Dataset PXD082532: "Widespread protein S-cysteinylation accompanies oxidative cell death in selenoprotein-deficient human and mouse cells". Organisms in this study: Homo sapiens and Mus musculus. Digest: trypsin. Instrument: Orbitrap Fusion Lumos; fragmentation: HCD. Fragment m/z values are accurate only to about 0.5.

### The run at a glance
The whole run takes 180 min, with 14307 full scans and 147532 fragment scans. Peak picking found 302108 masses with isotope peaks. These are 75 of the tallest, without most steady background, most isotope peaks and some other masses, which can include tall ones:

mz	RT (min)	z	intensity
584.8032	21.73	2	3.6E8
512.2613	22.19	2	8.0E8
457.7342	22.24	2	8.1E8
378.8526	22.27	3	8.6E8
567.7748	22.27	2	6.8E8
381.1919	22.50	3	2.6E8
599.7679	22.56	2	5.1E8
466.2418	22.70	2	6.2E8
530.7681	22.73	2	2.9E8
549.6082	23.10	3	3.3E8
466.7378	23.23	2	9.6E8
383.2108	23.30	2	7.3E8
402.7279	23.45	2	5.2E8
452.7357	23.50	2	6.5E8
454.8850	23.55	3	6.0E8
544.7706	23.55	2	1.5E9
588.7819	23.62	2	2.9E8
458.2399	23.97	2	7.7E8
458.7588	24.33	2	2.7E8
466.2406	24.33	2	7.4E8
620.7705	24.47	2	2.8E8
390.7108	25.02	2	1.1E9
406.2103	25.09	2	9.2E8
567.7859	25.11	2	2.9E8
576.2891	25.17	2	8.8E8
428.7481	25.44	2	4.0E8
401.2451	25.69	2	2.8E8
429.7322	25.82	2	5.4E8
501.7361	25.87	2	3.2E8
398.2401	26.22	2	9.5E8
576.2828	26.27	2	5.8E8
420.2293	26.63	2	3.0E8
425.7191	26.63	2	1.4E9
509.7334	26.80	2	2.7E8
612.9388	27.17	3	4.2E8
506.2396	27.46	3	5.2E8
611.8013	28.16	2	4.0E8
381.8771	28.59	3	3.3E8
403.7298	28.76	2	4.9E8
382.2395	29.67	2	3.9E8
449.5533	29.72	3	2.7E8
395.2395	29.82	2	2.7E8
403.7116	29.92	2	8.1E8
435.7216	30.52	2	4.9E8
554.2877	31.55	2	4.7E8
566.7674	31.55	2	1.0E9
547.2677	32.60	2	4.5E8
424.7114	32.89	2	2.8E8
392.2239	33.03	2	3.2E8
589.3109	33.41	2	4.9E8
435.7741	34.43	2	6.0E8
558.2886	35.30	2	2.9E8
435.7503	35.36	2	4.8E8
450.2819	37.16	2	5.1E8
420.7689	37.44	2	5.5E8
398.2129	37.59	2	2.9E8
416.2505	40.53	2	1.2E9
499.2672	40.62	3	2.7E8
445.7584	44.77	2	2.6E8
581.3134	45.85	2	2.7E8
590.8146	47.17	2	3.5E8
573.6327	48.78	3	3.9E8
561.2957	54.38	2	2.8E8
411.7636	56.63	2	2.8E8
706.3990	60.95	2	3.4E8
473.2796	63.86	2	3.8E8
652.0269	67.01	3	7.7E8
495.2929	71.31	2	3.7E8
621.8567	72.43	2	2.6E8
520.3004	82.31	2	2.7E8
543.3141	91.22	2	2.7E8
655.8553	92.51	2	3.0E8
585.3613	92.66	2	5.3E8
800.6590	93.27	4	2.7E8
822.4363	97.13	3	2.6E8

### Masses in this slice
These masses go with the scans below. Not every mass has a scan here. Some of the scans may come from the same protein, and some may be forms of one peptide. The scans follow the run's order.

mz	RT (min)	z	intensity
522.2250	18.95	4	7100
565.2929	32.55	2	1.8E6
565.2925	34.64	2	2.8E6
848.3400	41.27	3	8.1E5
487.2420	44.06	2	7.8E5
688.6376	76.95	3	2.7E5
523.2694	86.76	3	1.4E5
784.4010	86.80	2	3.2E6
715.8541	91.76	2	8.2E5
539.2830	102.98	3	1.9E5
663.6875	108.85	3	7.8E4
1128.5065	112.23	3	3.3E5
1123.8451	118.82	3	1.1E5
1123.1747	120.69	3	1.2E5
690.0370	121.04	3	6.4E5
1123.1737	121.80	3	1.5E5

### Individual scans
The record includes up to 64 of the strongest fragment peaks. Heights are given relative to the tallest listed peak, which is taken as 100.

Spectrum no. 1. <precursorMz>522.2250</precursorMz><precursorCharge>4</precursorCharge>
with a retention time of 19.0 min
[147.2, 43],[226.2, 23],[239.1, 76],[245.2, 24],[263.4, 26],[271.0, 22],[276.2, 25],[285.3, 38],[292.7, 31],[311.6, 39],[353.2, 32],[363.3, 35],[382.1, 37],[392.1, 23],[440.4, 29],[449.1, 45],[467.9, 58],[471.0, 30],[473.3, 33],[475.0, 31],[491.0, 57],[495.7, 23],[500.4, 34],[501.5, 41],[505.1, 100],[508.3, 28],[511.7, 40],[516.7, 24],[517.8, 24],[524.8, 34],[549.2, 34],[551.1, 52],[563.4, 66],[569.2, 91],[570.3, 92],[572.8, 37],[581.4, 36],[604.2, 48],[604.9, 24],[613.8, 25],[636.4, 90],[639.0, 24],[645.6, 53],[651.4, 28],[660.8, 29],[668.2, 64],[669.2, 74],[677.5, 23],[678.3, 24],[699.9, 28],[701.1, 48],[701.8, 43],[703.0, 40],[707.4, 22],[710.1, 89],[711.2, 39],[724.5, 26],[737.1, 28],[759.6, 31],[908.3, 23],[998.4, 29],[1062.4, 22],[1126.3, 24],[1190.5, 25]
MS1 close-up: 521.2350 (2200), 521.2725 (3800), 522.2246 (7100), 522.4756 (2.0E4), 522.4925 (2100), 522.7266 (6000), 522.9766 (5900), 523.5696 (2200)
Suggested sequence: THNSEVEEDDM[+15.9949]DKHQQK, 0.99
From: Protein jagged-1 (JAG1, P78504, Homo sapiens)
Labelled peaks:
[147.2, 43] [y1],[226.2, 23] [unknown],[239.1, 76] [b2],[245.2, 24] [unknown],[263.4, 26] [unknown],[271.0, 22] [y4²⁺],[276.2, 25] [unknown],[285.3, 38] [b5²⁺],[292.7, 31] [unknown],[311.6, 39] [unknown],[353.2, 32] [b3],[363.3, 35] [unknown],[382.1, 37] [unknown],[392.1, 23] [y6²⁺],[440.4, 29] [b4],[449.1, 45] [unknown],[467.9, 58] [unknown],[471.0, 30] [unknown],[473.3, 33] [unknown],[475.0, 31] [unknown],[491.0, 57] [unknown],[495.7, 23] [unknown],[500.4, 34] [unknown],[501.5, 41] [unknown],[505.1, 100] [unknown],[508.3, 28] [unknown],[511.7, 40] [unknown],[516.7, 24] [unknown],[517.8, 24] [p-H2O⁴⁺],[524.8, 34] [unknown],[549.2, 34] [unknown],[551.1, 52] [unknown],[563.4, 66] [unknown],[569.2, 91] [b5],[570.3, 92] [unknown],[572.8, 37] [unknown],[581.4, 36] [unknown],[604.2, 48] [unknown],[604.9, 24] [b15³⁺],[613.8, 25] [unknown],[636.4, 90] [unknown],[639.0, 24] [unknown],[645.6, 53] [y10²⁺],[651.4, 28] [y5-NH3 or b6-NH3],[660.8, 29] [unknown],[668.2, 64] [y5 or b6],[669.2, 74] [unknown],[677.5, 23] [unknown],[678.3, 24] [unknown],[699.9, 28] [unknown],[701.1, 48] [unknown],[701.8, 43] [unknown],[703.0, 40] [unknown],[707.4, 22] [unknown],[710.1, 89] [y11²⁺ or b12²⁺],[711.2, 39] [unknown],[724.5, 26] [unknown],[737.1, 28] [unknown],[759.6, 31] [y12²⁺],[908.3, 23] [b8-H2O],[998.4, 29] [unknown],[1062.4, 22] [unknown],[1126.3, 24] [unknown],[1190.5, 25] [unknown]

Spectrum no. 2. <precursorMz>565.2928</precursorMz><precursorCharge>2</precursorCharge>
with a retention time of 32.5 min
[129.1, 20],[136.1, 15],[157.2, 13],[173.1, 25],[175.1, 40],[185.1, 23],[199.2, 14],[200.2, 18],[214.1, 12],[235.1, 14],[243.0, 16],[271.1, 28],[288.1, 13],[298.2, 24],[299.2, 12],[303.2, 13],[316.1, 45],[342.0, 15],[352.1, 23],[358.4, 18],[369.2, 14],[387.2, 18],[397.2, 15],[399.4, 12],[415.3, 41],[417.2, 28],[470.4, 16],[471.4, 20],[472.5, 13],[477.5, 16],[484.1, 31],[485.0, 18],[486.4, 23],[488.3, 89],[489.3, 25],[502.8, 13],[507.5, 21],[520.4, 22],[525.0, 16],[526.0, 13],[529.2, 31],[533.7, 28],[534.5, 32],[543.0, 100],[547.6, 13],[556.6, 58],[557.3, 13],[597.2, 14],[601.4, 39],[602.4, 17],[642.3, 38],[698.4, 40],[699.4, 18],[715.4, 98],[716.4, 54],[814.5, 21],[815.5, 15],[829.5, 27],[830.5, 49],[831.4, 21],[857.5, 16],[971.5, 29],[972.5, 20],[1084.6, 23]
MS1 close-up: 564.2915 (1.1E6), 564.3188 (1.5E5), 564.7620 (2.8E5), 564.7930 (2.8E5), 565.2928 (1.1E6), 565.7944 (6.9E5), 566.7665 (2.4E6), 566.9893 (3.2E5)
Suggested sequence: C[+125.0477]SVNLANKR, 0.99
From: Isoform 1 of Four and a half LIM domains protein 1 (FHL1, Q13642-1, Homo sapiens) (or a close relative)
Labelled peaks:
[129.1, 20] [unknown],[136.1, 15] [unknown],[157.2, 13] [y1-H2O],[173.1, 25] [unknown],[175.1, 40] [y1],[185.1, 23] [unknown],[199.2, 14] [unknown],[200.2, 18] [unknown],[214.1, 12] [unknown],[235.1, 14] [unknown],[243.0, 16] [unknown],[271.1, 28] [unknown],[288.1, 13] [a2],[298.2, 24] [b2-H2O],[299.2, 12] [unknown],[303.2, 13] [y2],[316.1, 45] [b2],[342.0, 15] [unknown],[352.1, 23] [unknown],[358.4, 18] [y6²⁺],[369.2, 14] [unknown],[387.2, 18] [a3],[397.2, 15] [b3-H2O],[399.4, 12] [unknown],[415.3, 41] [b3],[417.2, 28] [y3],[470.4, 16] [unknown],[471.4, 20] [unknown],[472.5, 13] [unknown],[477.5, 16] [unknown],[484.1, 31] [unknown],[485.0, 18] [unknown],[486.4, 23] [unknown],[488.3, 89] [y4],[489.3, 25] [y4 isotope],[502.8, 13] [unknown],[507.5, 21] [unknown],[520.4, 22] [unknown],[525.0, 16] [unknown],[526.0, 13] [unknown],[529.2, 31] [b4],[533.7, 28] [unknown],[534.5, 32] [unknown],[543.0, 100] [unknown],[547.6, 13] [unknown],[556.6, 58] [p-H2O²⁺],[557.3, 13] [unknown],[597.2, 14] [unknown],[601.4, 39] [y5],[602.4, 17] [y5 isotope],[642.3, 38] [b5],[698.4, 40] [y6-NH3],[699.4, 18] [y6-NH3 isotope],[715.4, 98] [y6],[716.4, 54] [y6 isotope],[814.5, 21] [y7],[815.5, 15] [unknown],[829.5, 27] [unknown],[830.5, 49] [unknown],[831.4, 21] [unknown],[857.5, 16] [unknown],[971.5, 29] [unknown],[972.5, 20] [unknown],[1084.6, 23] [unknown]

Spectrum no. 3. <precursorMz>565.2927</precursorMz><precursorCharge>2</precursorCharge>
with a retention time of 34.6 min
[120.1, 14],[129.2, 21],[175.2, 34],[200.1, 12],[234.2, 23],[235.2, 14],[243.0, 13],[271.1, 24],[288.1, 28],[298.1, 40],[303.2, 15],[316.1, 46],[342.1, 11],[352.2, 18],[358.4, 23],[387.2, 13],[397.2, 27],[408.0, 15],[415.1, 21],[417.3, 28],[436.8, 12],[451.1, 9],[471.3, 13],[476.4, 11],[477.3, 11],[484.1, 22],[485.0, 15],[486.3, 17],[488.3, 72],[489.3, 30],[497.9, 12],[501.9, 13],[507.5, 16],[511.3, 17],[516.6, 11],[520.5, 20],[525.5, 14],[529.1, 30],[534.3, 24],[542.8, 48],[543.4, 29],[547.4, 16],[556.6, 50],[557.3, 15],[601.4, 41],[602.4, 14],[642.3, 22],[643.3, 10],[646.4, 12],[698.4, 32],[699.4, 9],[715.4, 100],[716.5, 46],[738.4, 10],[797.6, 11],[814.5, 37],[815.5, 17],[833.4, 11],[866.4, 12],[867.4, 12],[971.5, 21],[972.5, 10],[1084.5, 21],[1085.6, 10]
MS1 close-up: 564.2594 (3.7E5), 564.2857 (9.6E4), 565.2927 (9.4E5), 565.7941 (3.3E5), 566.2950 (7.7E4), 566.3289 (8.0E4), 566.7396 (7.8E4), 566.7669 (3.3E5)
The same precursor as scan 2, but 2 min later. Shared peaks include that scan's y1, y2, y3, y4, y5, y6, y6²⁺ and y7.
Suggested sequence: C[+125.0477]SVNLANKR, 0.99
From: Isoform 1 of Four and a half LIM domains protein 1 (FHL1, Q13642-1, Homo sapiens) (or a close relative)
Labelled peaks:
[120.1, 14] [unknown],[129.2, 21] [unknown],[175.2, 34] [y1],[200.1, 12] [unknown],[234.2, 23] [unknown],[235.2, 14] [unknown],[243.0, 13] [unknown],[271.1, 24] [unknown],[288.1, 28] [a2],[298.1, 40] [b2-H2O],[303.2, 15] [y2],[316.1, 46] [b2],[342.1, 11] [unknown],[352.2, 18] [unknown],[358.4, 23] [y6²⁺],[387.2, 13] [a3],[397.2, 27] [b3-H2O],[408.0, 15] [y7²⁺],[415.1, 21] [b3],[417.3, 28] [y3],[436.8, 12] [unknown],[451.1, 9] [unknown],[471.3, 13] [unknown],[476.4, 11] [unknown],[477.3, 11] [unknown],[484.1, 22] [unknown],[485.0, 15] [unknown],[486.3, 17] [unknown],[488.3, 72] [y4],[489.3, 30] [y4 isotope],[497.9, 12] [unknown],[501.9, 13] [unknown],[507.5, 16] [unknown],[511.3, 17] [unknown],[516.6, 11] [unknown],[520.5, 20] [unknown],[525.5, 14] [unknown],[529.1, 30] [b4],[534.3, 24] [unknown],[542.8, 48] [unknown],[543.4, 29] [unknown],[547.4, 16] [unknown],[556.6, 50] [p-H2O²⁺],[557.3, 15] [unknown],[601.4, 41] [y5],[602.4, 14] [y5 isotope],[642.3, 22] [b5],[643.3, 10] [b5 isotope],[646.4, 12] [unknown],[698.4, 32] [y6-NH3],[699.4, 9] [y6-NH3 isotope],[715.4, 100] [y6],[716.5, 46] [y6 isotope],[738.4, 10] [unknown],[797.6, 11] [unknown],[814.5, 37] [y7],[815.5, 17] [y7 isotope],[833.4, 11] [unknown],[866.4, 12] [unknown],[867.4, 12] [unknown],[971.5, 21] [unknown],[972.5, 10] [unknown],[1084.5, 21] [unknown],[1085.6, 10] [unknown]

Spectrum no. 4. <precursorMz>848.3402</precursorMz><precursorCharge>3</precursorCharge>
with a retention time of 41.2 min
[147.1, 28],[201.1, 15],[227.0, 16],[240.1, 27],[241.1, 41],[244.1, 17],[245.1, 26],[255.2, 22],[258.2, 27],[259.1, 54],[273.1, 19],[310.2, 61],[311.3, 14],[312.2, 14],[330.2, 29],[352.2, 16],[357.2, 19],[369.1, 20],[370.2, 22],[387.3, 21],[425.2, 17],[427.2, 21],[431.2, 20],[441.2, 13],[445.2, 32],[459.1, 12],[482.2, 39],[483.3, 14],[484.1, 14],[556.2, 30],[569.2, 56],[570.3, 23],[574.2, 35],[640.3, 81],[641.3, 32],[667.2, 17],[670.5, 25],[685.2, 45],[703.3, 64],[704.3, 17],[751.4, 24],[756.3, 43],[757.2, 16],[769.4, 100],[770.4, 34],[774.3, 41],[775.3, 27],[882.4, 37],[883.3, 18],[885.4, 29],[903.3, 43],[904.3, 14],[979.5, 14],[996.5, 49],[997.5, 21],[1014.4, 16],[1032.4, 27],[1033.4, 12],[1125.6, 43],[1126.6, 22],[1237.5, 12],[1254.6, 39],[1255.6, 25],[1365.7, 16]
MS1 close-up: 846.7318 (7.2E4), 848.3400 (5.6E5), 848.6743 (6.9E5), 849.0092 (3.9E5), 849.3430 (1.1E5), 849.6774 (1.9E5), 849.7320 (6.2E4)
Suggested sequence: [+42.0106]-TEGDEEAEEEQEENLEASGDYK, 0.70; alternatively another sequence or form, 0.30
From: X-ray repair cross-complementing protein 6 (XRCC6, P12956, Homo sapiens), if the peptide is right
Labelled peaks:
[147.1, 28] [y1],[201.1, 15] [unknown],[227.0, 16] [unknown],[240.1, 27] [unknown],[241.1, 41] [unknown],[244.1, 17] [unknown],[245.1, 26] [a2],[255.2, 22] [unknown],[258.2, 27] [unknown],[259.1, 54] [unknown],[273.1, 19] [b2],[310.2, 61] [y2],[311.3, 14] [unknown],[312.2, 14] [unknown],[330.2, 29] [b3],[352.2, 16] [unknown],[357.2, 19] [unknown],[369.1, 20] [unknown],[370.2, 22] [unknown],[387.3, 21] [unknown],[425.2, 17] [y3],[427.2, 21] [b4-H2O],[431.2, 20] [unknown],[441.2, 13] [unknown],[445.2, 32] [b4],[459.1, 12] [unknown],[482.2, 39] [y4],[483.3, 14] [y4 isotope],[484.1, 14] [unknown],[556.2, 30] [b5-H2O],[569.2, 56] [y5],[570.3, 23] [y5 isotope],[574.2, 35] [b5],[640.3, 81] [y6],[641.3, 32] [y6 isotope],[667.2, 17] [unknown],[670.5, 25] [unknown],[685.2, 45] [b6-H2O],[703.3, 64] [b6],[704.3, 17] [b6 isotope],[751.4, 24] [y7-H2O],[756.3, 43] [y13²⁺ or b7-H2O],[757.2, 16] [unknown],[769.4, 100] [y7],[770.4, 34] [y7 isotope],[774.3, 41] [b7 or b13²⁺],[775.3, 27] [unknown],[882.4, 37] [y8],[883.3, 18] [y8 isotope],[885.4, 29] [y15²⁺ or b8-H2O],[903.3, 43] [b8],[904.3, 14] [b8 isotope],[979.5, 14] [unknown],[996.5, 49] [y9],[997.5, 21] [y9 isotope],[1014.4, 16] [b9-H2O],[1032.4, 27] [b9],[1033.4, 12] [b9 isotope],[1125.6, 43] [y10],[1126.6, 22] [y10 isotope],[1237.5, 12] [y11-NH3],[1254.6, 39] [y11],[1255.6, 25] [y11 isotope],[1365.7, 16] [unknown]

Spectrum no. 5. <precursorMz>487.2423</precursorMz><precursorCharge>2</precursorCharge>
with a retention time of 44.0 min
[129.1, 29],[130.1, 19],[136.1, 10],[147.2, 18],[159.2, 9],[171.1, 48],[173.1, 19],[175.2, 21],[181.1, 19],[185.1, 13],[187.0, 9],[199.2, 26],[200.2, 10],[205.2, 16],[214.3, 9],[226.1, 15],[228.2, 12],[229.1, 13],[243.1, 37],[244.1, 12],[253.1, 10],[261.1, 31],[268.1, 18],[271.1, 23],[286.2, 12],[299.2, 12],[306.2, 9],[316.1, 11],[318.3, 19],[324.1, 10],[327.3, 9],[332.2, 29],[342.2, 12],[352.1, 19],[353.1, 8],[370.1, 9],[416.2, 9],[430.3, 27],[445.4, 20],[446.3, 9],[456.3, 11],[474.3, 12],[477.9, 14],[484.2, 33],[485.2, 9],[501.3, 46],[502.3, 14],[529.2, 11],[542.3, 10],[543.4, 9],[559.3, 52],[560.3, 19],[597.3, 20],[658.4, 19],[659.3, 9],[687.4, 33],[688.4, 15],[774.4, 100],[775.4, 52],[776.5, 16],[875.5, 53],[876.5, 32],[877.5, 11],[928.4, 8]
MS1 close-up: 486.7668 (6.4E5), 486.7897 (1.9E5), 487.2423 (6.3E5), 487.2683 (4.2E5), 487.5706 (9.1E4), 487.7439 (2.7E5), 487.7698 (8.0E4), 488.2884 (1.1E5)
Against scan 3, this peptide measures about 156.10 Da lighter. Recurring here: scan 3's b2 and b4. Shifted by that mass: scan 3's y2 to 147.2 (y1 here), y3 to 261.1 (y2 here), y4 to 332.2 (y3 here), y5 to 445.4 (y4 here), y6 to 559.3 (y5 here).
Suggested sequence: C[+125.0477]SVNLANK, 0.99
From: Isoform 1 of Four and a half LIM domains protein 1 (FHL1, Q13642-1, Homo sapiens) (or a close relative)
Labelled peaks:
[129.1, 29] [y1-H2O],[130.1, 19] [unknown],[136.1, 10] [unknown],[147.2, 18] [y1],[159.2, 9] [unknown],[171.1, 48] [unknown],[173.1, 19] [unknown],[175.2, 21] [unknown],[181.1, 19] [unknown],[185.1, 13] [unknown],[187.0, 9] [unknown],[199.2, 26] [unknown],[200.2, 10] [unknown],[205.2, 16] [unknown],[214.3, 9] [unknown],[226.1, 15] [unknown],[228.2, 12] [unknown],[229.1, 13] [unknown],[243.1, 37] [y2-H2O],[244.1, 12] [unknown],[253.1, 10] [unknown],[261.1, 31] [y2],[268.1, 18] [unknown],[271.1, 23] [unknown],[286.2, 12] [unknown],[299.2, 12] [unknown],[306.2, 9] [unknown],[316.1, 11] [b2],[318.3, 19] [unknown],[324.1, 10] [unknown],[327.3, 9] [unknown],[332.2, 29] [y3],[342.2, 12] [unknown],[352.1, 19] [unknown],[353.1, 8] [unknown],[370.1, 9] [unknown],[416.2, 9] [unknown],[430.3, 27] [unknown],[445.4, 20] [y4],[446.3, 9] [unknown],[456.3, 11] [unknown],[474.3, 12] [unknown],[477.9, 14] [unknown],[484.2, 33] [unknown],[485.2, 9] [unknown],[501.3, 46] [unknown],[502.3, 14] [unknown],[529.2, 11] [b4],[542.3, 10] [y5-NH3],[543.4, 9] [unknown],[559.3, 52] [y5],[560.3, 19] [y5 isotope],[597.3, 20] [unknown],[658.4, 19] [y6],[659.3, 9] [y6 isotope],[687.4, 33] [unknown],[688.4, 15] [unknown],[774.4, 100] [unknown],[775.4, 52] [unknown],[776.5, 16] [unknown],[875.5, 53] [unknown],[876.5, 32] [unknown],[877.5, 11] [unknown],[928.4, 8] [unknown]

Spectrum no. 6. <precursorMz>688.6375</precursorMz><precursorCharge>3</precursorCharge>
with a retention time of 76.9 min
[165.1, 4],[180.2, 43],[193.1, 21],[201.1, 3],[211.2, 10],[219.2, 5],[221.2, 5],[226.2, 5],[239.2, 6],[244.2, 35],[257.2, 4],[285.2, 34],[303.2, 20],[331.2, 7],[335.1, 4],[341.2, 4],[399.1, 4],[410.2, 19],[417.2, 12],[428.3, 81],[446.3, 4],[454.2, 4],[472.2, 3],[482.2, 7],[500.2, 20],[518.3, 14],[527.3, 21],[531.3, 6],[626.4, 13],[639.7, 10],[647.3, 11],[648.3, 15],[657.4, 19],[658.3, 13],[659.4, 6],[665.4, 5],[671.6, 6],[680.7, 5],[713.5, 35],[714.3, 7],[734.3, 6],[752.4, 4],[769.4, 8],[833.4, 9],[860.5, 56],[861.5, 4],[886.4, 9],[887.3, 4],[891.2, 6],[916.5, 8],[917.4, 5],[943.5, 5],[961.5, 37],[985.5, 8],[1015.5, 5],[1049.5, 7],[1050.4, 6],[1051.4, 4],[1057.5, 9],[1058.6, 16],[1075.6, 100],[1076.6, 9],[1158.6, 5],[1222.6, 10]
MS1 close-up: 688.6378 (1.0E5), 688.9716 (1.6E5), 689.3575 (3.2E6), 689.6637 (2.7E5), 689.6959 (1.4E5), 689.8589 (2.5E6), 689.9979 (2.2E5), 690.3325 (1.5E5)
Suggested sequence: FVFHQEQVYC[+125.0477]PDC[+125.0477]AK, 0.90
From: Isoform 1 of Four and a half LIM domains protein 1 (FHL1, Q13642-1, Homo sapiens) (or a close relative)
Labelled peaks:
[165.1, 4] [unknown],[180.2, 43] [unknown],[193.1, 21] [unknown],[201.1, 3] [y2-NH3],[211.2, 10] [unknown],[219.2, 5] [a2],[221.2, 5] [unknown],[226.2, 5] [unknown],[239.2, 6] [unknown],[244.2, 35] [unknown],[257.2, 4] [unknown],[285.2, 34] [unknown],[303.2, 20] [unknown],[331.2, 7] [unknown],[335.1, 4] [unknown],[341.2, 4] [unknown],[399.1, 4] [unknown],[410.2, 19] [unknown],[417.2, 12] [unknown],[428.3, 81] [y3-H2O],[446.3, 4] [y3],[454.2, 4] [unknown],[472.2, 3] [unknown],[482.2, 7] [unknown],[500.2, 20] [unknown],[518.3, 14] [unknown],[527.3, 21] [unknown],[531.3, 6] [b4],[626.4, 13] [unknown],[639.7, 10] [y14³⁺],[647.3, 11] [unknown],[648.3, 15] [unknown],[657.4, 19] [unknown],[658.3, 13] [unknown],[659.4, 6] [unknown],[665.4, 5] [unknown],[671.6, 6] [unknown],[680.7, 5] [unknown],[713.5, 35] [unknown],[714.3, 7] [unknown],[734.3, 6] [unknown],[752.4, 4] [b11²⁺],[769.4, 8] [unknown],[833.4, 9] [unknown],[860.5, 56] [unknown],[861.5, 4] [unknown],[886.4, 9] [y6],[887.3, 4] [y6 isotope],[891.2, 6] [unknown],[916.5, 8] [b7],[917.4, 5] [b7 isotope],[943.5, 5] [unknown],[961.5, 37] [unknown],[985.5, 8] [unknown],[1015.5, 5] [b8],[1049.5, 7] [y7],[1050.4, 6] [y7 isotope],[1051.4, 4] [unknown],[1057.5, 9] [unknown],[1058.6, 16] [unknown],[1075.6, 100] [unknown],[1076.6, 9] [unknown],[1158.6, 5] [unknown],[1222.6, 10] [unknown]

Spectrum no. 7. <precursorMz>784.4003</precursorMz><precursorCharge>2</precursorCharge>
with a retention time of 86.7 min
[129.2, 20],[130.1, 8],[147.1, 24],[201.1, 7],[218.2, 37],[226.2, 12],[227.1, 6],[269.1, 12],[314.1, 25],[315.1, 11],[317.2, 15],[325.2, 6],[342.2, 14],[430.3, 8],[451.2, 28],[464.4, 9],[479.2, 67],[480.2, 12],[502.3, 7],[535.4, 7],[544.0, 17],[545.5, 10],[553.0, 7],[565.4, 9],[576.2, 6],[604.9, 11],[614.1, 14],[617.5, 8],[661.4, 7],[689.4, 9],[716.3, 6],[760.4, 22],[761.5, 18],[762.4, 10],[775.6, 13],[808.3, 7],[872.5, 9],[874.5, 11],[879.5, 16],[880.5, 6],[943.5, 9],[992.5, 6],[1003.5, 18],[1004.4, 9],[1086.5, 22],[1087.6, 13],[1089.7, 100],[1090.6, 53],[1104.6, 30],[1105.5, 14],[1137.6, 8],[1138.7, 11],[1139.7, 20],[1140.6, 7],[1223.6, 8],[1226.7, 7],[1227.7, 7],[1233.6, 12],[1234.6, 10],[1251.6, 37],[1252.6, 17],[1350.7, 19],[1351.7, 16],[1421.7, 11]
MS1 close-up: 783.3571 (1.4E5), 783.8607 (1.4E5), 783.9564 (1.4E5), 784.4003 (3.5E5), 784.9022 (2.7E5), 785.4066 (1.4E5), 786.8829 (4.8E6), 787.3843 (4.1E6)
Suggested sequence: C[+125.0477]LHPLANETFVAK, 0.99
From: Isoform 1 of Four and a half LIM domains protein 1 (FHL1, Q13642-1, Homo sapiens) (or a close relative)
Labelled peaks:
[129.2, 20] [y1-H2O],[130.1, 8] [unknown],[147.1, 24] [y1],[201.1, 7] [a1],[218.2, 37] [y2],[226.2, 12] [unknown],[227.1, 6] [unknown],[269.1, 12] [unknown],[314.1, 25] [a2],[315.1, 11] [unknown],[317.2, 15] [y3],[325.2, 6] [b2-NH3],[342.2, 14] [b2],[430.3, 8] [unknown],[451.2, 28] [a3],[464.4, 9] [y4],[479.2, 67] [b3],[480.2, 12] [b3 isotope],[502.3, 7] [b8²⁺],[535.4, 7] [unknown],[544.0, 17] [unknown],[545.5, 10] [y10²⁺],[553.0, 7] [b9²⁺],[565.4, 9] [y5],[576.2, 6] [b4],[604.9, 11] [y11-H2O²⁺],[614.1, 14] [y11²⁺],[617.5, 8] [unknown],[661.4, 7] [unknown],[689.4, 9] [b5],[716.3, 6] [unknown],[760.4, 22] [b6],[761.5, 18] [unknown],[762.4, 10] [unknown],[775.6, 13] [p-H2O²⁺],[808.3, 7] [y7],[872.5, 9] [unknown],[874.5, 11] [b7],[879.5, 16] [y8],[880.5, 6] [y8 isotope],[943.5, 9] [unknown],[992.5, 6] [y9],[1003.5, 18] [b8],[1004.4, 9] [b8 isotope],[1086.5, 22] [b9-H2O],[1087.6, 13] [b9-H2O isotope],[1089.7, 100] [y10],[1090.6, 53] [y10 isotope],[1104.6, 30] [b9],[1105.5, 14] [b9 isotope],[1137.6, 8] [unknown],[1138.7, 11] [unknown],[1139.7, 20] [unknown],[1140.6, 7] [unknown],[1223.6, 8] [a10],[1226.7, 7] [y11],[1227.7, 7] [y11 isotope],[1233.6, 12] [b10-H2O],[1234.6, 10] [unknown],[1251.6, 37] [b10],[1252.6, 17] [b10 isotope],[1350.7, 19] [b11],[1351.7, 16] [b11 isotope],[1421.7, 11] [b12]

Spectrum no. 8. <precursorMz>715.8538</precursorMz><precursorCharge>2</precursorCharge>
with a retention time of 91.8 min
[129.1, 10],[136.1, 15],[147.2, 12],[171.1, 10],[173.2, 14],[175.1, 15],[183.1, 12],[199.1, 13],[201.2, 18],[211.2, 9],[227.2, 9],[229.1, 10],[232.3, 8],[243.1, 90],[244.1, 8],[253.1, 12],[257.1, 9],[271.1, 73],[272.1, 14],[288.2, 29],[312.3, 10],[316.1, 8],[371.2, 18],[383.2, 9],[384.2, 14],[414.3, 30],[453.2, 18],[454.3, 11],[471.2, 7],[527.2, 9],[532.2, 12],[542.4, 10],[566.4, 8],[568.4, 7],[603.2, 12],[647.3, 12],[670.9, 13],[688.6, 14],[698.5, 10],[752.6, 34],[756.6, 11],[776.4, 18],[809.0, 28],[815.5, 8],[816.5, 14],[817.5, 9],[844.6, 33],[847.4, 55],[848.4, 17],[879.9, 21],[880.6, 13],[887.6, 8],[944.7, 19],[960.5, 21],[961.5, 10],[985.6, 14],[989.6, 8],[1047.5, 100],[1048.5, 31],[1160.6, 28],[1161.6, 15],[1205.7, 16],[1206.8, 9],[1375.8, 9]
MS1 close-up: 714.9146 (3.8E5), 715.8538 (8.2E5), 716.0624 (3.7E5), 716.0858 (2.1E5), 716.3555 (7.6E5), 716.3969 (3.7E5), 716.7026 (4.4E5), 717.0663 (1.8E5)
Suggested sequence: [+42.0106]-DIISIAEDEDLR, 0.70; alternatively another sequence or form, 0.30
From: X-ray repair cross-complementing protein 6 (XRCC6, P12956, Homo sapiens), if the peptide is right
Labelled peaks:
[129.1, 10] [unknown],[136.1, 15] [unknown],[147.2, 12] [unknown],[171.1, 10] [unknown],[173.2, 14] [unknown],[175.1, 15] [y1],[183.1, 12] [unknown],[199.1, 13] [unknown],[201.2, 18] [unknown],[211.2, 9] [unknown],[227.2, 9] [unknown],[229.1, 10] [unknown],[232.3, 8] [unknown],[243.1, 90] [a2],[244.1, 8] [unknown],[253.1, 12] [b2-H2O],[257.1, 9] [unknown],[271.1, 73] [b2],[272.1, 14] [unknown],[288.2, 29] [y2],[312.3, 10] [unknown],[316.1, 8] [unknown],[371.2, 18] [unknown],[383.2, 9] [unknown],[384.2, 14] [b3],[414.3, 30] [unknown],[453.2, 18] [b4-H2O],[454.3, 11] [unknown],[471.2, 7] [b4],[527.2, 9] [unknown],[532.2, 12] [y4],[542.4, 10] [unknown],[566.4, 8] [b5-H2O],[568.4, 7] [unknown],[603.2, 12] [unknown],[647.3, 12] [y5],[670.9, 13] [unknown],[688.6, 14] [unknown],[698.5, 10] [unknown],[752.6, 34] [unknown],[756.6, 11] [unknown],[776.4, 18] [y6],[809.0, 28] [unknown],[815.5, 8] [unknown],[816.5, 14] [unknown],[817.5, 9] [unknown],[844.6, 33] [unknown],[847.4, 55] [y7],[848.4, 17] [y7 isotope],[879.9, 21] [unknown],[880.6, 13] [unknown],[887.6, 8] [unknown],[944.7, 19] [unknown],[960.5, 21] [y8],[961.5, 10] [y8 isotope],[985.6, 14] [unknown],[989.6, 8] [unknown],[1047.5, 100] [y9],[1048.5, 31] [y9 isotope],[1160.6, 28] [y10],[1161.6, 15] [y10 isotope],[1205.7, 16] [unknown],[1206.8, 9] [unknown],[1375.8, 9] [unknown]

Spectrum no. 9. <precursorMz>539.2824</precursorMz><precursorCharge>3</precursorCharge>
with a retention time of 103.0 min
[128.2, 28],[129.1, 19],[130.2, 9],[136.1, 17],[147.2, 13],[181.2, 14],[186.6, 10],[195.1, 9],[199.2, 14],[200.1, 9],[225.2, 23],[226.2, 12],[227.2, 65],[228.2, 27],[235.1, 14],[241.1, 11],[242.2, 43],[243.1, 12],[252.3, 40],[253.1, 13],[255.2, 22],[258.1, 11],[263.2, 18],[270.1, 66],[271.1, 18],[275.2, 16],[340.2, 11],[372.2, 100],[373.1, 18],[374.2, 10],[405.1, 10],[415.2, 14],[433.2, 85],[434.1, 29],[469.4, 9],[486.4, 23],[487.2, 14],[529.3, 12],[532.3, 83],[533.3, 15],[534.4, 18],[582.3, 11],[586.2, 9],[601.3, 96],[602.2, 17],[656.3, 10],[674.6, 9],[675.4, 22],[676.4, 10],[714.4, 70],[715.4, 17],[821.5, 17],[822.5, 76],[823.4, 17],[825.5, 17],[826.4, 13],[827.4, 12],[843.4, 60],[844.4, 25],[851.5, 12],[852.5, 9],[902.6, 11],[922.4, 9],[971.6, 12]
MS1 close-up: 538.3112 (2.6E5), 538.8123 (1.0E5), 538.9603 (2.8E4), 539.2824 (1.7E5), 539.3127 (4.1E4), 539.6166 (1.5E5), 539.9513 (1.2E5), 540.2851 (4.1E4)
Suggested sequence: [+42.0106]-NIYVLQELDNPGAK, 0.85; alternatively another sequence or form, 0.15
From: X-ray repair cross-complementing protein 6 (XRCC6, P12956, Homo sapiens)
Labelled peaks:
[128.2, 28] [unknown],[129.1, 19] [unknown],[130.2, 9] [unknown],[136.1, 17] [imm. Y],[147.2, 13] [y1],[181.2, 14] [unknown],[186.6, 10] [y4²⁺],[195.1, 9] [unknown],[199.2, 14] [unknown],[200.1, 9] [unknown],[225.2, 23] [unknown],[226.2, 12] [unknown],[227.2, 65] [unknown],[228.2, 27] [unknown],[235.1, 14] [unknown],[241.1, 11] [unknown],[242.2, 43] [a2],[243.1, 12] [unknown],[252.3, 40] [unknown],[253.1, 13] [unknown],[255.2, 22] [unknown],[258.1, 11] [unknown],[263.2, 18] [unknown],[270.1, 66] [b2],[271.1, 18] [unknown],[275.2, 16] [y3],[340.2, 11] [unknown],[372.2, 100] [y4],[373.1, 18] [y4 isotope],[374.2, 10] [unknown],[405.1, 10] [unknown],[415.2, 14] [b3-H2O],[433.2, 85] [b3],[434.1, 29] [b3 isotope],[469.4, 9] [unknown],[486.4, 23] [y5 or y9²⁺],[487.2, 14] [unknown],[529.3, 12] [unknown],[532.3, 83] [b4],[533.3, 15] [b4 isotope],[534.4, 18] [unknown],[582.3, 11] [unknown],[586.2, 9] [unknown],[601.3, 96] [y6],[602.2, 17] [y6 isotope],[656.3, 10] [unknown],[674.6, 9] [unknown],[675.4, 22] [unknown],[676.4, 10] [unknown],[714.4, 70] [y7],[715.4, 17] [y7 isotope],[821.5, 17] [unknown],[822.5, 76] [unknown],[823.4, 17] [unknown],[825.5, 17] [unknown],[826.4, 13] [unknown],[827.4, 12] [unknown],[843.4, 60] [y8],[844.4, 25] [y8 isotope],[851.5, 12] [unknown],[852.5, 9] [unknown],[902.6, 11] [b7],[922.4, 9] [unknown],[971.6, 12] [y9]

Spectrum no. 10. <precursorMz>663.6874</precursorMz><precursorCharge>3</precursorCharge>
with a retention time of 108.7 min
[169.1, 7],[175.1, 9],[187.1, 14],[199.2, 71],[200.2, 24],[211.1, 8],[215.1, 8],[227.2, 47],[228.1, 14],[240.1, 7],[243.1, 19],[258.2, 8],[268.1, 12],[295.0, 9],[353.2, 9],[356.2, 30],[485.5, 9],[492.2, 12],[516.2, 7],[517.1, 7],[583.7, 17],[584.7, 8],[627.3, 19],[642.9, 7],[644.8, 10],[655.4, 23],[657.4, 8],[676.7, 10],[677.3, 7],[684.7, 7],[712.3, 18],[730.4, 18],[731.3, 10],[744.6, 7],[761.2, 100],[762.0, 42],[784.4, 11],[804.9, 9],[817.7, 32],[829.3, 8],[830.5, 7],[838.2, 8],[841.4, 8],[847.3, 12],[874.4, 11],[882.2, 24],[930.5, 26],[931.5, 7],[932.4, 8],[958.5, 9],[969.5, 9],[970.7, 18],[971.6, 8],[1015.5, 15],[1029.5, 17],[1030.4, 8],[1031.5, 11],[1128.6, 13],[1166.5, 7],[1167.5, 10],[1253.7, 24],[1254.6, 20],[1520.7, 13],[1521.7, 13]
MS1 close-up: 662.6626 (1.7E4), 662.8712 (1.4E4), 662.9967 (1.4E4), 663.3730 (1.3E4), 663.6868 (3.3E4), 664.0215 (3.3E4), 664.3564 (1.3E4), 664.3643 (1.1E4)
Suggested sequence: LLEIPAVSHVC[+125.0477]ADLLDR, 0.99
From: Zinc finger and BTB domain-containing protein 7A (ZBTB7A, O95365, Homo sapiens)
Labelled peaks:
[169.1, 7] [unknown],[175.1, 9] [y1],[187.1, 14] [unknown],[199.2, 71] [a2],[200.2, 24] [unknown],[211.1, 8] [unknown],[215.1, 8] [unknown],[227.2, 47] [b2],[228.1, 14] [unknown],[240.1, 7] [unknown],[243.1, 19] [unknown],[258.2, 8] [unknown],[268.1, 12] [unknown],[295.0, 9] [unknown],[353.2, 9] [unknown],[356.2, 30] [b3],[485.5, 9] [unknown],[492.2, 12] [unknown],[516.2, 7] [y4],[517.1, 7] [unknown],[583.7, 17] [y9²⁺],[584.7, 8] [unknown],[627.3, 19] [y10²⁺],[642.9, 7] [unknown],[644.8, 10] [unknown],[655.4, 23] [unknown],[657.4, 8] [unknown],[676.7, 10] [y11²⁺],[677.3, 7] [unknown],[684.7, 7] [unknown],[712.3, 18] [y12²⁺],[730.4, 18] [unknown],[731.3, 10] [unknown],[744.6, 7] [unknown],[761.2, 100] [y13²⁺],[762.0, 42] [unknown],[784.4, 11] [unknown],[804.9, 9] [unknown],[817.7, 32] [y14²⁺],[829.3, 8] [unknown],[830.5, 7] [unknown],[838.2, 8] [unknown],[841.4, 8] [b15-H2O²⁺],[847.3, 12] [unknown],[874.4, 11] [unknown],[882.2, 24] [y15²⁺],[930.5, 26] [y7],[931.5, 7] [y7 isotope],[932.4, 8] [unknown],[958.5, 9] [unknown],[969.5, 9] [unknown],[970.7, 18] [unknown],[971.6, 8] [unknown],[1015.5, 15] [unknown],[1029.5, 17] [y8],[1030.4, 8] [y8 isotope],[1031.5, 11] [unknown],[1128.6, 13] [unknown],[1166.5, 7] [y9],[1167.5, 10] [unknown],[1253.7, 24] [y10],[1254.6, 20] [y10 isotope],[1520.7, 13] [y13],[1521.7, 13] [y13 isotope]

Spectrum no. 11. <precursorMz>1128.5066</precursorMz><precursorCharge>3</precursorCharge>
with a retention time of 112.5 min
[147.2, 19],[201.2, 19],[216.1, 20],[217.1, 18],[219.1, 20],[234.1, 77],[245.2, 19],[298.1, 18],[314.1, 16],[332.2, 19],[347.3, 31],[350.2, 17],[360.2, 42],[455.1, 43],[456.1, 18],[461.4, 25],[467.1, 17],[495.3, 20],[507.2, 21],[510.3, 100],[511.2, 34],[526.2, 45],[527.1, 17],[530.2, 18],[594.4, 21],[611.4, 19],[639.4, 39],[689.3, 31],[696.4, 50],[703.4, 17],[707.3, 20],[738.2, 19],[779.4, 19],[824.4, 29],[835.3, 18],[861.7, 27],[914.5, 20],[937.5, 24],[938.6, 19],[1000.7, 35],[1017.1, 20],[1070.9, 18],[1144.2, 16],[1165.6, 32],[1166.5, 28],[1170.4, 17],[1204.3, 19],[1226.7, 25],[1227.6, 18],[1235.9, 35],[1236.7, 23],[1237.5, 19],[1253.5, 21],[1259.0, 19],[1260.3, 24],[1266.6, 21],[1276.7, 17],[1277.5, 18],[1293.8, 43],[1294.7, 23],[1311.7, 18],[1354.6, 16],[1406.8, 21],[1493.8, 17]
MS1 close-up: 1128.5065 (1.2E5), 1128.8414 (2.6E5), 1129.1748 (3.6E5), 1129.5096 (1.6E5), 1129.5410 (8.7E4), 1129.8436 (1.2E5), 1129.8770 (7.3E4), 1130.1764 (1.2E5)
Suggested sequence: AM[+15.9949]FESQSEDELTPFDM[+15.9949]SIQC[+125.0477]IQSVYISK, 0.99
From: X-ray repair cross-complementing protein 6 (XRCC6, P12956, Homo sapiens)
Labelled peaks:
[147.2, 19] [y1],[201.2, 19] [b2-H2O],[216.1, 20] [y2-H2O],[217.1, 18] [unknown],[219.1, 20] [b2],[234.1, 77] [y2],[245.2, 19] [unknown],[298.1, 18] [unknown],[314.1, 16] [unknown],[332.2, 19] [unknown],[347.3, 31] [y3],[350.2, 17] [unknown],[360.2, 42] [unknown],[455.1, 43] [unknown],[456.1, 18] [unknown],[461.4, 25] [unknown],[467.1, 17] [unknown],[495.3, 20] [b4],[507.2, 21] [unknown],[510.3, 100] [y4],[511.2, 34] [y4 isotope],[526.2, 45] [unknown],[527.1, 17] [unknown],[530.2, 18] [unknown],[594.4, 21] [unknown],[611.4, 19] [unknown],[639.4, 39] [unknown],[689.3, 31] [unknown],[696.4, 50] [y6],[703.4, 17] [unknown],[707.3, 20] [unknown],[738.2, 19] [unknown],[779.4, 19] [b7-H2O],[824.4, 29] [y7],[835.3, 18] [unknown],[861.7, 27] [unknown],[914.5, 20] [unknown],[937.5, 24] [y8],[938.6, 19] [unknown],[1000.7, 35] [y16²⁺],[1017.1, 20] [unknown],[1070.9, 18] [unknown],[1144.2, 16] [unknown],[1165.6, 32] [y9],[1166.5, 28] [y9 isotope],[1170.4, 17] [b10],[1204.3, 19] [unknown],[1226.7, 25] [unknown],[1227.6, 18] [unknown],[1235.9, 35] [unknown],[1236.7, 23] [unknown],[1237.5, 19] [unknown],[1253.5, 21] [unknown],[1259.0, 19] [unknown],[1260.3, 24] [unknown],[1266.6, 21] [b11-NH3],[1276.7, 17] [y10-NH3],[1277.5, 18] [y10-NH3 isotope],[1293.8, 43] [y10],[1294.7, 23] [y10 isotope],[1311.7, 18] [unknown],[1354.6, 16] [unknown],[1406.8, 21] [y11],[1493.8, 17] [y12]

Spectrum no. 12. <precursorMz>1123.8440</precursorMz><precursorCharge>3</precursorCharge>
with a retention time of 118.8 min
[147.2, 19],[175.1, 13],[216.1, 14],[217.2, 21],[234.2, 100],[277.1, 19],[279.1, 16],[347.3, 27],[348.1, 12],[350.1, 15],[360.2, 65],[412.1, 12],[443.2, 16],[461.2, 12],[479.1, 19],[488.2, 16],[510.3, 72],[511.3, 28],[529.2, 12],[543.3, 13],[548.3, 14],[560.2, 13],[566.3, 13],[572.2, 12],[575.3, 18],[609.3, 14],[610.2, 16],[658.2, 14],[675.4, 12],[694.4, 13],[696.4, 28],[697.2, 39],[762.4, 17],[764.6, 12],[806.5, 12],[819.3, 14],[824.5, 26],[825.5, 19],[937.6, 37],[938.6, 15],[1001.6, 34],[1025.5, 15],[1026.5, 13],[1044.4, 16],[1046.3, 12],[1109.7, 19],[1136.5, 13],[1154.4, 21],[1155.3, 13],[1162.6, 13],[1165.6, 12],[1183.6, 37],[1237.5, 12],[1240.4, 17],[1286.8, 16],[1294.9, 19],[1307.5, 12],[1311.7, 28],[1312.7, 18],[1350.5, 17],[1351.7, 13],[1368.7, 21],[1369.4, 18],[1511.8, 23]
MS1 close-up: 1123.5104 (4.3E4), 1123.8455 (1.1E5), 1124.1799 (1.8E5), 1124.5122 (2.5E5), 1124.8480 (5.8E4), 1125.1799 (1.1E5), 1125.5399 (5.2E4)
Suggested sequence: AMFESQSEDELTPFDM[+15.9949]SIQC[+125.0477]IQSVYISK via the M+2 peak, 0.98
From: X-ray repair cross-complementing protein 6 (XRCC6, P12956, Homo sapiens)
Labelled peaks:
[147.2, 19] [y1],[175.1, 13] [a2],[216.1, 14] [unknown],[217.2, 21] [unknown],[234.2, 100] [y2],[277.1, 19] [unknown],[279.1, 16] [unknown],[347.3, 27] [y3],[348.1, 12] [unknown],[350.1, 15] [b3],[360.2, 65] [unknown],[412.1, 12] [unknown],[443.2, 16] [unknown],[461.2, 12] [b4-H2O],[479.1, 19] [b4],[488.2, 16] [unknown],[510.3, 72] [y4],[511.3, 28] [y4 isotope],[529.2, 12] [unknown],[543.3, 13] [unknown],[548.3, 14] [b5-H2O],[560.2, 13] [unknown],[566.3, 13] [b5],[572.2, 12] [unknown],[575.3, 18] [unknown],[609.3, 14] [y5],[610.2, 16] [unknown],[658.2, 14] [unknown],[675.4, 12] [unknown],[694.4, 13] [b6],[696.4, 28] [y6],[697.2, 39] [unknown],[762.4, 17] [unknown],[764.6, 12] [unknown],[806.5, 12] [y7-H2O],[819.3, 14] [unknown],[824.5, 26] [y7],[825.5, 19] [unknown],[937.6, 37] [y8],[938.6, 15] [y8 isotope],[1001.6, 34] [unknown],[1025.5, 15] [b9],[1026.5, 13] [unknown],[1044.4, 16] [unknown],[1046.3, 12] [unknown],[1109.7, 19] [unknown],[1136.5, 13] [b10-H2O],[1154.4, 21] [b10],[1155.3, 13] [b10 isotope],[1162.6, 13] [unknown],[1165.6, 12] [y9],[1183.6, 37] [unknown],[1237.5, 12] [unknown],[1240.4, 17] [unknown],[1286.8, 16] [unknown],[1294.9, 19] [unknown],[1307.5, 12] [unknown],[1311.7, 28] [unknown],[1312.7, 18] [unknown],[1350.5, 17] [b12-H2O],[1351.7, 13] [b12-H2O isotope],[1368.7, 21] [b12],[1369.4, 18] [unknown],[1511.8, 23] [unknown]

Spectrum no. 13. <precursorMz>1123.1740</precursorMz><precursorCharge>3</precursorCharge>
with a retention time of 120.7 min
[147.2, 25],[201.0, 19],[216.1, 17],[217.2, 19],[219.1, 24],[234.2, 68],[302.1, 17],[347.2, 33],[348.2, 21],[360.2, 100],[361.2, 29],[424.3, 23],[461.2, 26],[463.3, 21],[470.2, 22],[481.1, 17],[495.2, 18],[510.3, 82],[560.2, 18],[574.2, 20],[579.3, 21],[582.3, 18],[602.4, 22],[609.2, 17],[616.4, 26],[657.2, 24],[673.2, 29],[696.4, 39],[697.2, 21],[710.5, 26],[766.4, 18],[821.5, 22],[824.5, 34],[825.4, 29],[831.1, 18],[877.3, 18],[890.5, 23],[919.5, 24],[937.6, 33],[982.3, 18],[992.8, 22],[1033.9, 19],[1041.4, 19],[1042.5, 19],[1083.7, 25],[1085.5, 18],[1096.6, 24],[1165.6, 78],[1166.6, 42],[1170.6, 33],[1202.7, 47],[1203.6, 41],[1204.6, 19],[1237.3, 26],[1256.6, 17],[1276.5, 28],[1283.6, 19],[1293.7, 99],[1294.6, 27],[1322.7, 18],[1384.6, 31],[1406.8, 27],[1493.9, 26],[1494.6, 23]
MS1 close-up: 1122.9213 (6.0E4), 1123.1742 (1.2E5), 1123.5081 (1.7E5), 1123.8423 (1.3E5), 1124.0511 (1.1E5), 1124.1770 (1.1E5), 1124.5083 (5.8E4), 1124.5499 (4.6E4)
Relative to scan 11, this peptide measures about 16.00 Da lighter. Shared peaks include that scan's y4, y6, y7, y8, y9, y10, y11 and y12. Moved by the same mass, divided by the ion's charge: scan 11's y16²⁺ to 992.8.
Suggested sequence: AM[+15.9949]FESQSEDELTPFDMSIQC[+125.0477]IQSVYISK, 0.99
From: X-ray repair cross-complementing protein 6 (XRCC6, P12956, Homo sapiens)
Labelled peaks:
[147.2, 25] [y1],[201.0, 19] [b2-H2O],[216.1, 17] [y2-H2O],[217.2, 19] [y2-NH3],[219.1, 24] [b2],[234.2, 68] [y2],[302.1, 17] [unknown],[347.2, 33] [y3],[348.2, 21] [unknown],[360.2, 100] [unknown],[361.2, 29] [unknown],[424.3, 23] [unknown],[461.2, 26] [unknown],[463.3, 21] [unknown],[470.2, 22] [unknown],[481.1, 17] [unknown],[495.2, 18] [b4],[510.3, 82] [y4],[560.2, 18] [unknown],[574.2, 20] [unknown],[579.3, 21] [unknown],[582.3, 18] [b5],[602.4, 22] [unknown],[609.2, 17] [unknown],[616.4, 26] [unknown],[657.2, 24] [unknown],[673.2, 29] [unknown],[696.4, 39] [y6],[697.2, 21] [y6 isotope],[710.5, 26] [unknown],[766.4, 18] [unknown],[821.5, 22] [unknown],[824.5, 34] [y7],[825.4, 29] [unknown],[831.1, 18] [unknown],[877.3, 18] [unknown],[890.5, 23] [unknown],[919.5, 24] [y8-H2O],[937.6, 33] [y8],[982.3, 18] [unknown],[992.8, 22] [y16²⁺],[1033.9, 19] [unknown],[1041.4, 19] [b9],[1042.5, 19] [unknown],[1083.7, 25] [unknown],[1085.5, 18] [unknown],[1096.6, 24] [unknown],[1165.6, 78] [y9],[1166.6, 42] [y9 isotope],[1170.6, 33] [b10],[1202.7, 47] [unknown],[1203.6, 41] [unknown],[1204.6, 19] [unknown],[1237.3, 26] [unknown],[1256.6, 17] [unknown],[1276.5, 28] [unknown],[1283.6, 19] [b11],[1293.7, 99] [y10],[1294.6, 27] [y10 isotope],[1322.7, 18] [unknown],[1384.6, 31] [b12],[1406.8, 27] [y11],[1493.9, 26] [y12],[1494.6, 23] [unknown]

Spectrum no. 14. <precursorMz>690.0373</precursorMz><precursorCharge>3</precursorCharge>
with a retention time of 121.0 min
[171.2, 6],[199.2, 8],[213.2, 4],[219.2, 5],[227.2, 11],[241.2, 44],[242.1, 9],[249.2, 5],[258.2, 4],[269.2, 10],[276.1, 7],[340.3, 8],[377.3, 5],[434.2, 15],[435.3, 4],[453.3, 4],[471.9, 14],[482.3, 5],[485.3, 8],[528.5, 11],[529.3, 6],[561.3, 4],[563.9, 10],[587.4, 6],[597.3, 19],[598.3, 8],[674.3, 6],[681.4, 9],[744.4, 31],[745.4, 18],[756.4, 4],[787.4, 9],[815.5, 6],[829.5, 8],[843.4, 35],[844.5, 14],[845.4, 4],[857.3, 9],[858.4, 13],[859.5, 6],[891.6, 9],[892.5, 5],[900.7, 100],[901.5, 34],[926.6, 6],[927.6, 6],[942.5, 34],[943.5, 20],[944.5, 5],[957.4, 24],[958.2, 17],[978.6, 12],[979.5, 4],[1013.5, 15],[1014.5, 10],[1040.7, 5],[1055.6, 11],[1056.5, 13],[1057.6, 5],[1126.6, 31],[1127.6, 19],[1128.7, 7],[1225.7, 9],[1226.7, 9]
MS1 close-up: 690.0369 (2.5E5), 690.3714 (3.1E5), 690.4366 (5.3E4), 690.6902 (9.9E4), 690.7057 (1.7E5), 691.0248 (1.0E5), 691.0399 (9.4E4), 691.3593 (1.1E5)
Suggested sequence: [+42.0106]-IISSDRDLLAVVFYGTEK, 0.80; alternatively another sequence or form, 0.20
From: X-ray repair cross-complementing protein 6 (XRCC6, P12956, Homo sapiens), if the peptide is right
Labelled peaks:
[171.2, 6] [unknown],[199.2, 8] [unknown],[213.2, 4] [unknown],[219.2, 5] [unknown],[227.2, 11] [unknown],[241.2, 44] [a2],[242.1, 9] [unknown],[249.2, 5] [unknown],[258.2, 4] [y2-H2O],[269.2, 10] [b2],[276.1, 7] [y2],[340.3, 8] [unknown],[377.3, 5] [y3],[434.2, 15] [y4],[435.3, 4] [y4 isotope],[453.3, 4] [unknown],[471.9, 14] [b8²⁺ or y8²⁺],[482.3, 5] [unknown],[485.3, 8] [unknown],[528.5, 11] [b9²⁺],[529.3, 6] [unknown],[561.3, 4] [unknown],[563.9, 10] [y10²⁺ or b10²⁺],[587.4, 6] [unknown],[597.3, 19] [y5],[598.3, 8] [y5 isotope],[674.3, 6] [unknown],[681.4, 9] [unknown],[744.4, 31] [y6],[745.4, 18] [y6 isotope],[756.4, 4] [unknown],[787.4, 9] [unknown],[815.5, 6] [unknown],[829.5, 8] [b7],[843.4, 35] [y7],[844.5, 14] [y7 isotope],[845.4, 4] [unknown],[857.3, 9] [y15²⁺],[858.4, 13] [unknown],[859.5, 6] [unknown],[891.6, 9] [y16-H2O²⁺],[892.5, 5] [unknown],[900.7, 100] [y16²⁺],[901.5, 34] [unknown],[926.6, 6] [unknown],[927.6, 6] [unknown],[942.5, 34] [y8 or b8],[943.5, 20] [unknown],[944.5, 5] [unknown],[957.4, 24] [y17²⁺],[958.2, 17] [unknown],[978.6, 12] [unknown],[979.5, 4] [unknown],[1013.5, 15] [y9],[1014.5, 10] [y9 isotope],[1040.7, 5] [unknown],[1055.6, 11] [b9],[1056.5, 13] [unknown],[1057.6, 5] [unknown],[1126.6, 31] [y10 or b10],[1127.6, 19] [unknown],[1128.7, 7] [unknown],[1225.7, 9] [b11],[1226.7, 9] [unknown]

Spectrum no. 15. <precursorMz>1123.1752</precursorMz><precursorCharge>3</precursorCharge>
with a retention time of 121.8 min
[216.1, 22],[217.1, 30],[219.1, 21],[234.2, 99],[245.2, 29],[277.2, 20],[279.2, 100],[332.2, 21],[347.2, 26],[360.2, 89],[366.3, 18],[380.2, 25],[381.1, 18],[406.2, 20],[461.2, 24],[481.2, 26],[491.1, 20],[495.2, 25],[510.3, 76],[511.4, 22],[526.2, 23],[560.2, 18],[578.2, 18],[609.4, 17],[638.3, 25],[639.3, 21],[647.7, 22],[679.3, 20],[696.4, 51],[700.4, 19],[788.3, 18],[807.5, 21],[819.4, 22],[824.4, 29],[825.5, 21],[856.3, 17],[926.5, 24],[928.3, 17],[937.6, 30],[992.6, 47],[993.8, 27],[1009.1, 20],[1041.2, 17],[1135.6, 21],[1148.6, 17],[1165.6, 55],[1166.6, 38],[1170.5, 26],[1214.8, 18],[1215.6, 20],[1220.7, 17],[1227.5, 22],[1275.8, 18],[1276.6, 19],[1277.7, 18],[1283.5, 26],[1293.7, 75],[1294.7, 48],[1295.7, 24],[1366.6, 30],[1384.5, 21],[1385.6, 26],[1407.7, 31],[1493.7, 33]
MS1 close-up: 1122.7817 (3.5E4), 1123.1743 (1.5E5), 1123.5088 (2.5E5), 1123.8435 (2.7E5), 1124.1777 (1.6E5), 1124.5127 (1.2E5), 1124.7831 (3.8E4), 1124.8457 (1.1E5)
The same precursor as scan 13. The peaks in common include that scan's y4, y6, y7, y8, y9, y10, y12 and y16²⁺.
Suggested sequence: AM[+15.9949]FESQSEDELTPFDMSIQC[+125.0477]IQSVYISK, 0.99
From: X-ray repair cross-complementing protein 6 (XRCC6, P12956, Homo sapiens)
Labelled peaks:
[216.1, 22] [y2-H2O],[217.1, 30] [y2-NH3],[219.1, 21] [b2],[234.2, 99] [y2],[245.2, 29] [unknown],[277.2, 20] [unknown],[279.2, 100] [unknown],[332.2, 21] [unknown],[347.2, 26] [y3],[360.2, 89] [unknown],[366.3, 18] [b3],[380.2, 25] [unknown],[381.1, 18] [unknown],[406.2, 20] [unknown],[461.2, 24] [unknown],[481.2, 26] [unknown],[491.1, 20] [unknown],[495.2, 25] [b4],[510.3, 76] [y4],[511.4, 22] [y4 isotope],[526.2, 23] [unknown],[560.2, 18] [unknown],[578.2, 18] [unknown],[609.4, 17] [y5],[638.3, 25] [unknown],[639.3, 21] [unknown],[647.7, 22] [unknown],[679.3, 20] [y6-NH3],[696.4, 51] [y6],[700.4, 19] [unknown],[788.3, 18] [unknown],[807.5, 21] [y7-NH3],[819.4, 22] [unknown],[824.4, 29] [y7],[825.5, 21] [unknown],[856.3, 17] [unknown],[926.5, 24] [b8],[928.3, 17] [unknown],[937.6, 30] [y8],[992.6, 47] [y16²⁺],[993.8, 27] [unknown],[1009.1, 20] [unknown],[1041.2, 17] [unknown],[1135.6, 21] [unknown],[1148.6, 17] [y9-NH3],[1165.6, 55] [y9],[1166.6, 38] [y9 isotope],[1170.5, 26] [b10],[1214.8, 18] [unknown],[1215.6, 20] [unknown],[1220.7, 17] [unknown],[1227.5, 22] [unknown],[1275.8, 18] [unknown],[1276.6, 19] [y10-NH3],[1277.7, 18] [y10-NH3 isotope],[1283.5, 26] [b11],[1293.7, 75] [y10],[1294.7, 48] [y10 isotope],[1295.7, 24] [unknown],[1366.6, 30] [b12-H2O],[1384.5, 21] [b12],[1385.6, 26] [unknown],[1407.7, 31] [unknown],[1493.7, 33] [y12]

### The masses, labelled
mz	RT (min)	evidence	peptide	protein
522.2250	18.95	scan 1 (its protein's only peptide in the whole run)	THNSEVEEDDM[+15.9949]DKHQQK	JAG1 (rests on one peptide)
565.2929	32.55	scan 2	C[+125.0477]SVNLANKR	FHL1 (or a close relative)
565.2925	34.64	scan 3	C[+125.0477]SVNLANKR	FHL1 (or a close relative)
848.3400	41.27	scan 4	[+42.0106]-TEGDEEAEEEQEENLEASGDYK (uncertain)	XRCC6, if the peptide is right
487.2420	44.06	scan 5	C[+125.0477]SVNLANK	FHL1 (or a close relative)
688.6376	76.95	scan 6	FVFHQEQVYC[+125.0477]PDC[+125.0477]AK	FHL1 (or a close relative)
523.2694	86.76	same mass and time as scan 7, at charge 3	C[+125.0477]LHPLANETFVAK	FHL1 (or a close relative)
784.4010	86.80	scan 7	C[+125.0477]LHPLANETFVAK	FHL1 (or a close relative)
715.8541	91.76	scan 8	[+42.0106]-DIISIAEDEDLR (uncertain)	XRCC6, if the peptide is right
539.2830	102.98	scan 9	[+42.0106]-NIYVLQELDNPGAK	XRCC6
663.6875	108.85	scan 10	LLEIPAVSHVC[+125.0477]ADLLDR	ZBTB7A
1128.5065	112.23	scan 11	AM[+15.9949]FESQSEDELTPFDM[+15.9949]SIQC[+125.0477]IQSVYISK	XRCC6
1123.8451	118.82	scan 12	AMFESQSEDELTPFDM[+15.9949]SIQC[+125.0477]IQSVYISK via the M+2 peak	XRCC6
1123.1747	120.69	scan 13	AM[+15.9949]FESQSEDELTPFDMSIQC[+125.0477]IQSVYISK	XRCC6
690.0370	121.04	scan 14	[+42.0106]-IISSDRDLLAVVFYGTEK (uncertain)	XRCC6, if the peptide is right
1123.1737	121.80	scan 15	AM[+15.9949]FESQSEDELTPFDMSIQC[+125.0477]IQSVYISK	XRCC6

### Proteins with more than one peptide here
- Scans 2, 3, 5, 6 and 7: 4 peptides of Isoform 1 of Four and a half LIM domains protein 1 (FHL1, Q13642-1, Homo sapiens). These scans cover residues 71-83 and 255-278 of its 280 residues. Each could also come from a close relative.
- Scans 9, 11, 12, 13 and 15: 2 peptides of X-ray repair cross-complementing protein 6 (XRCC6, P12956, Homo sapiens). These scans cover residues 47-74 and 101-114 of its 609 residues. Scans 4, 8 and 14 may belong here too.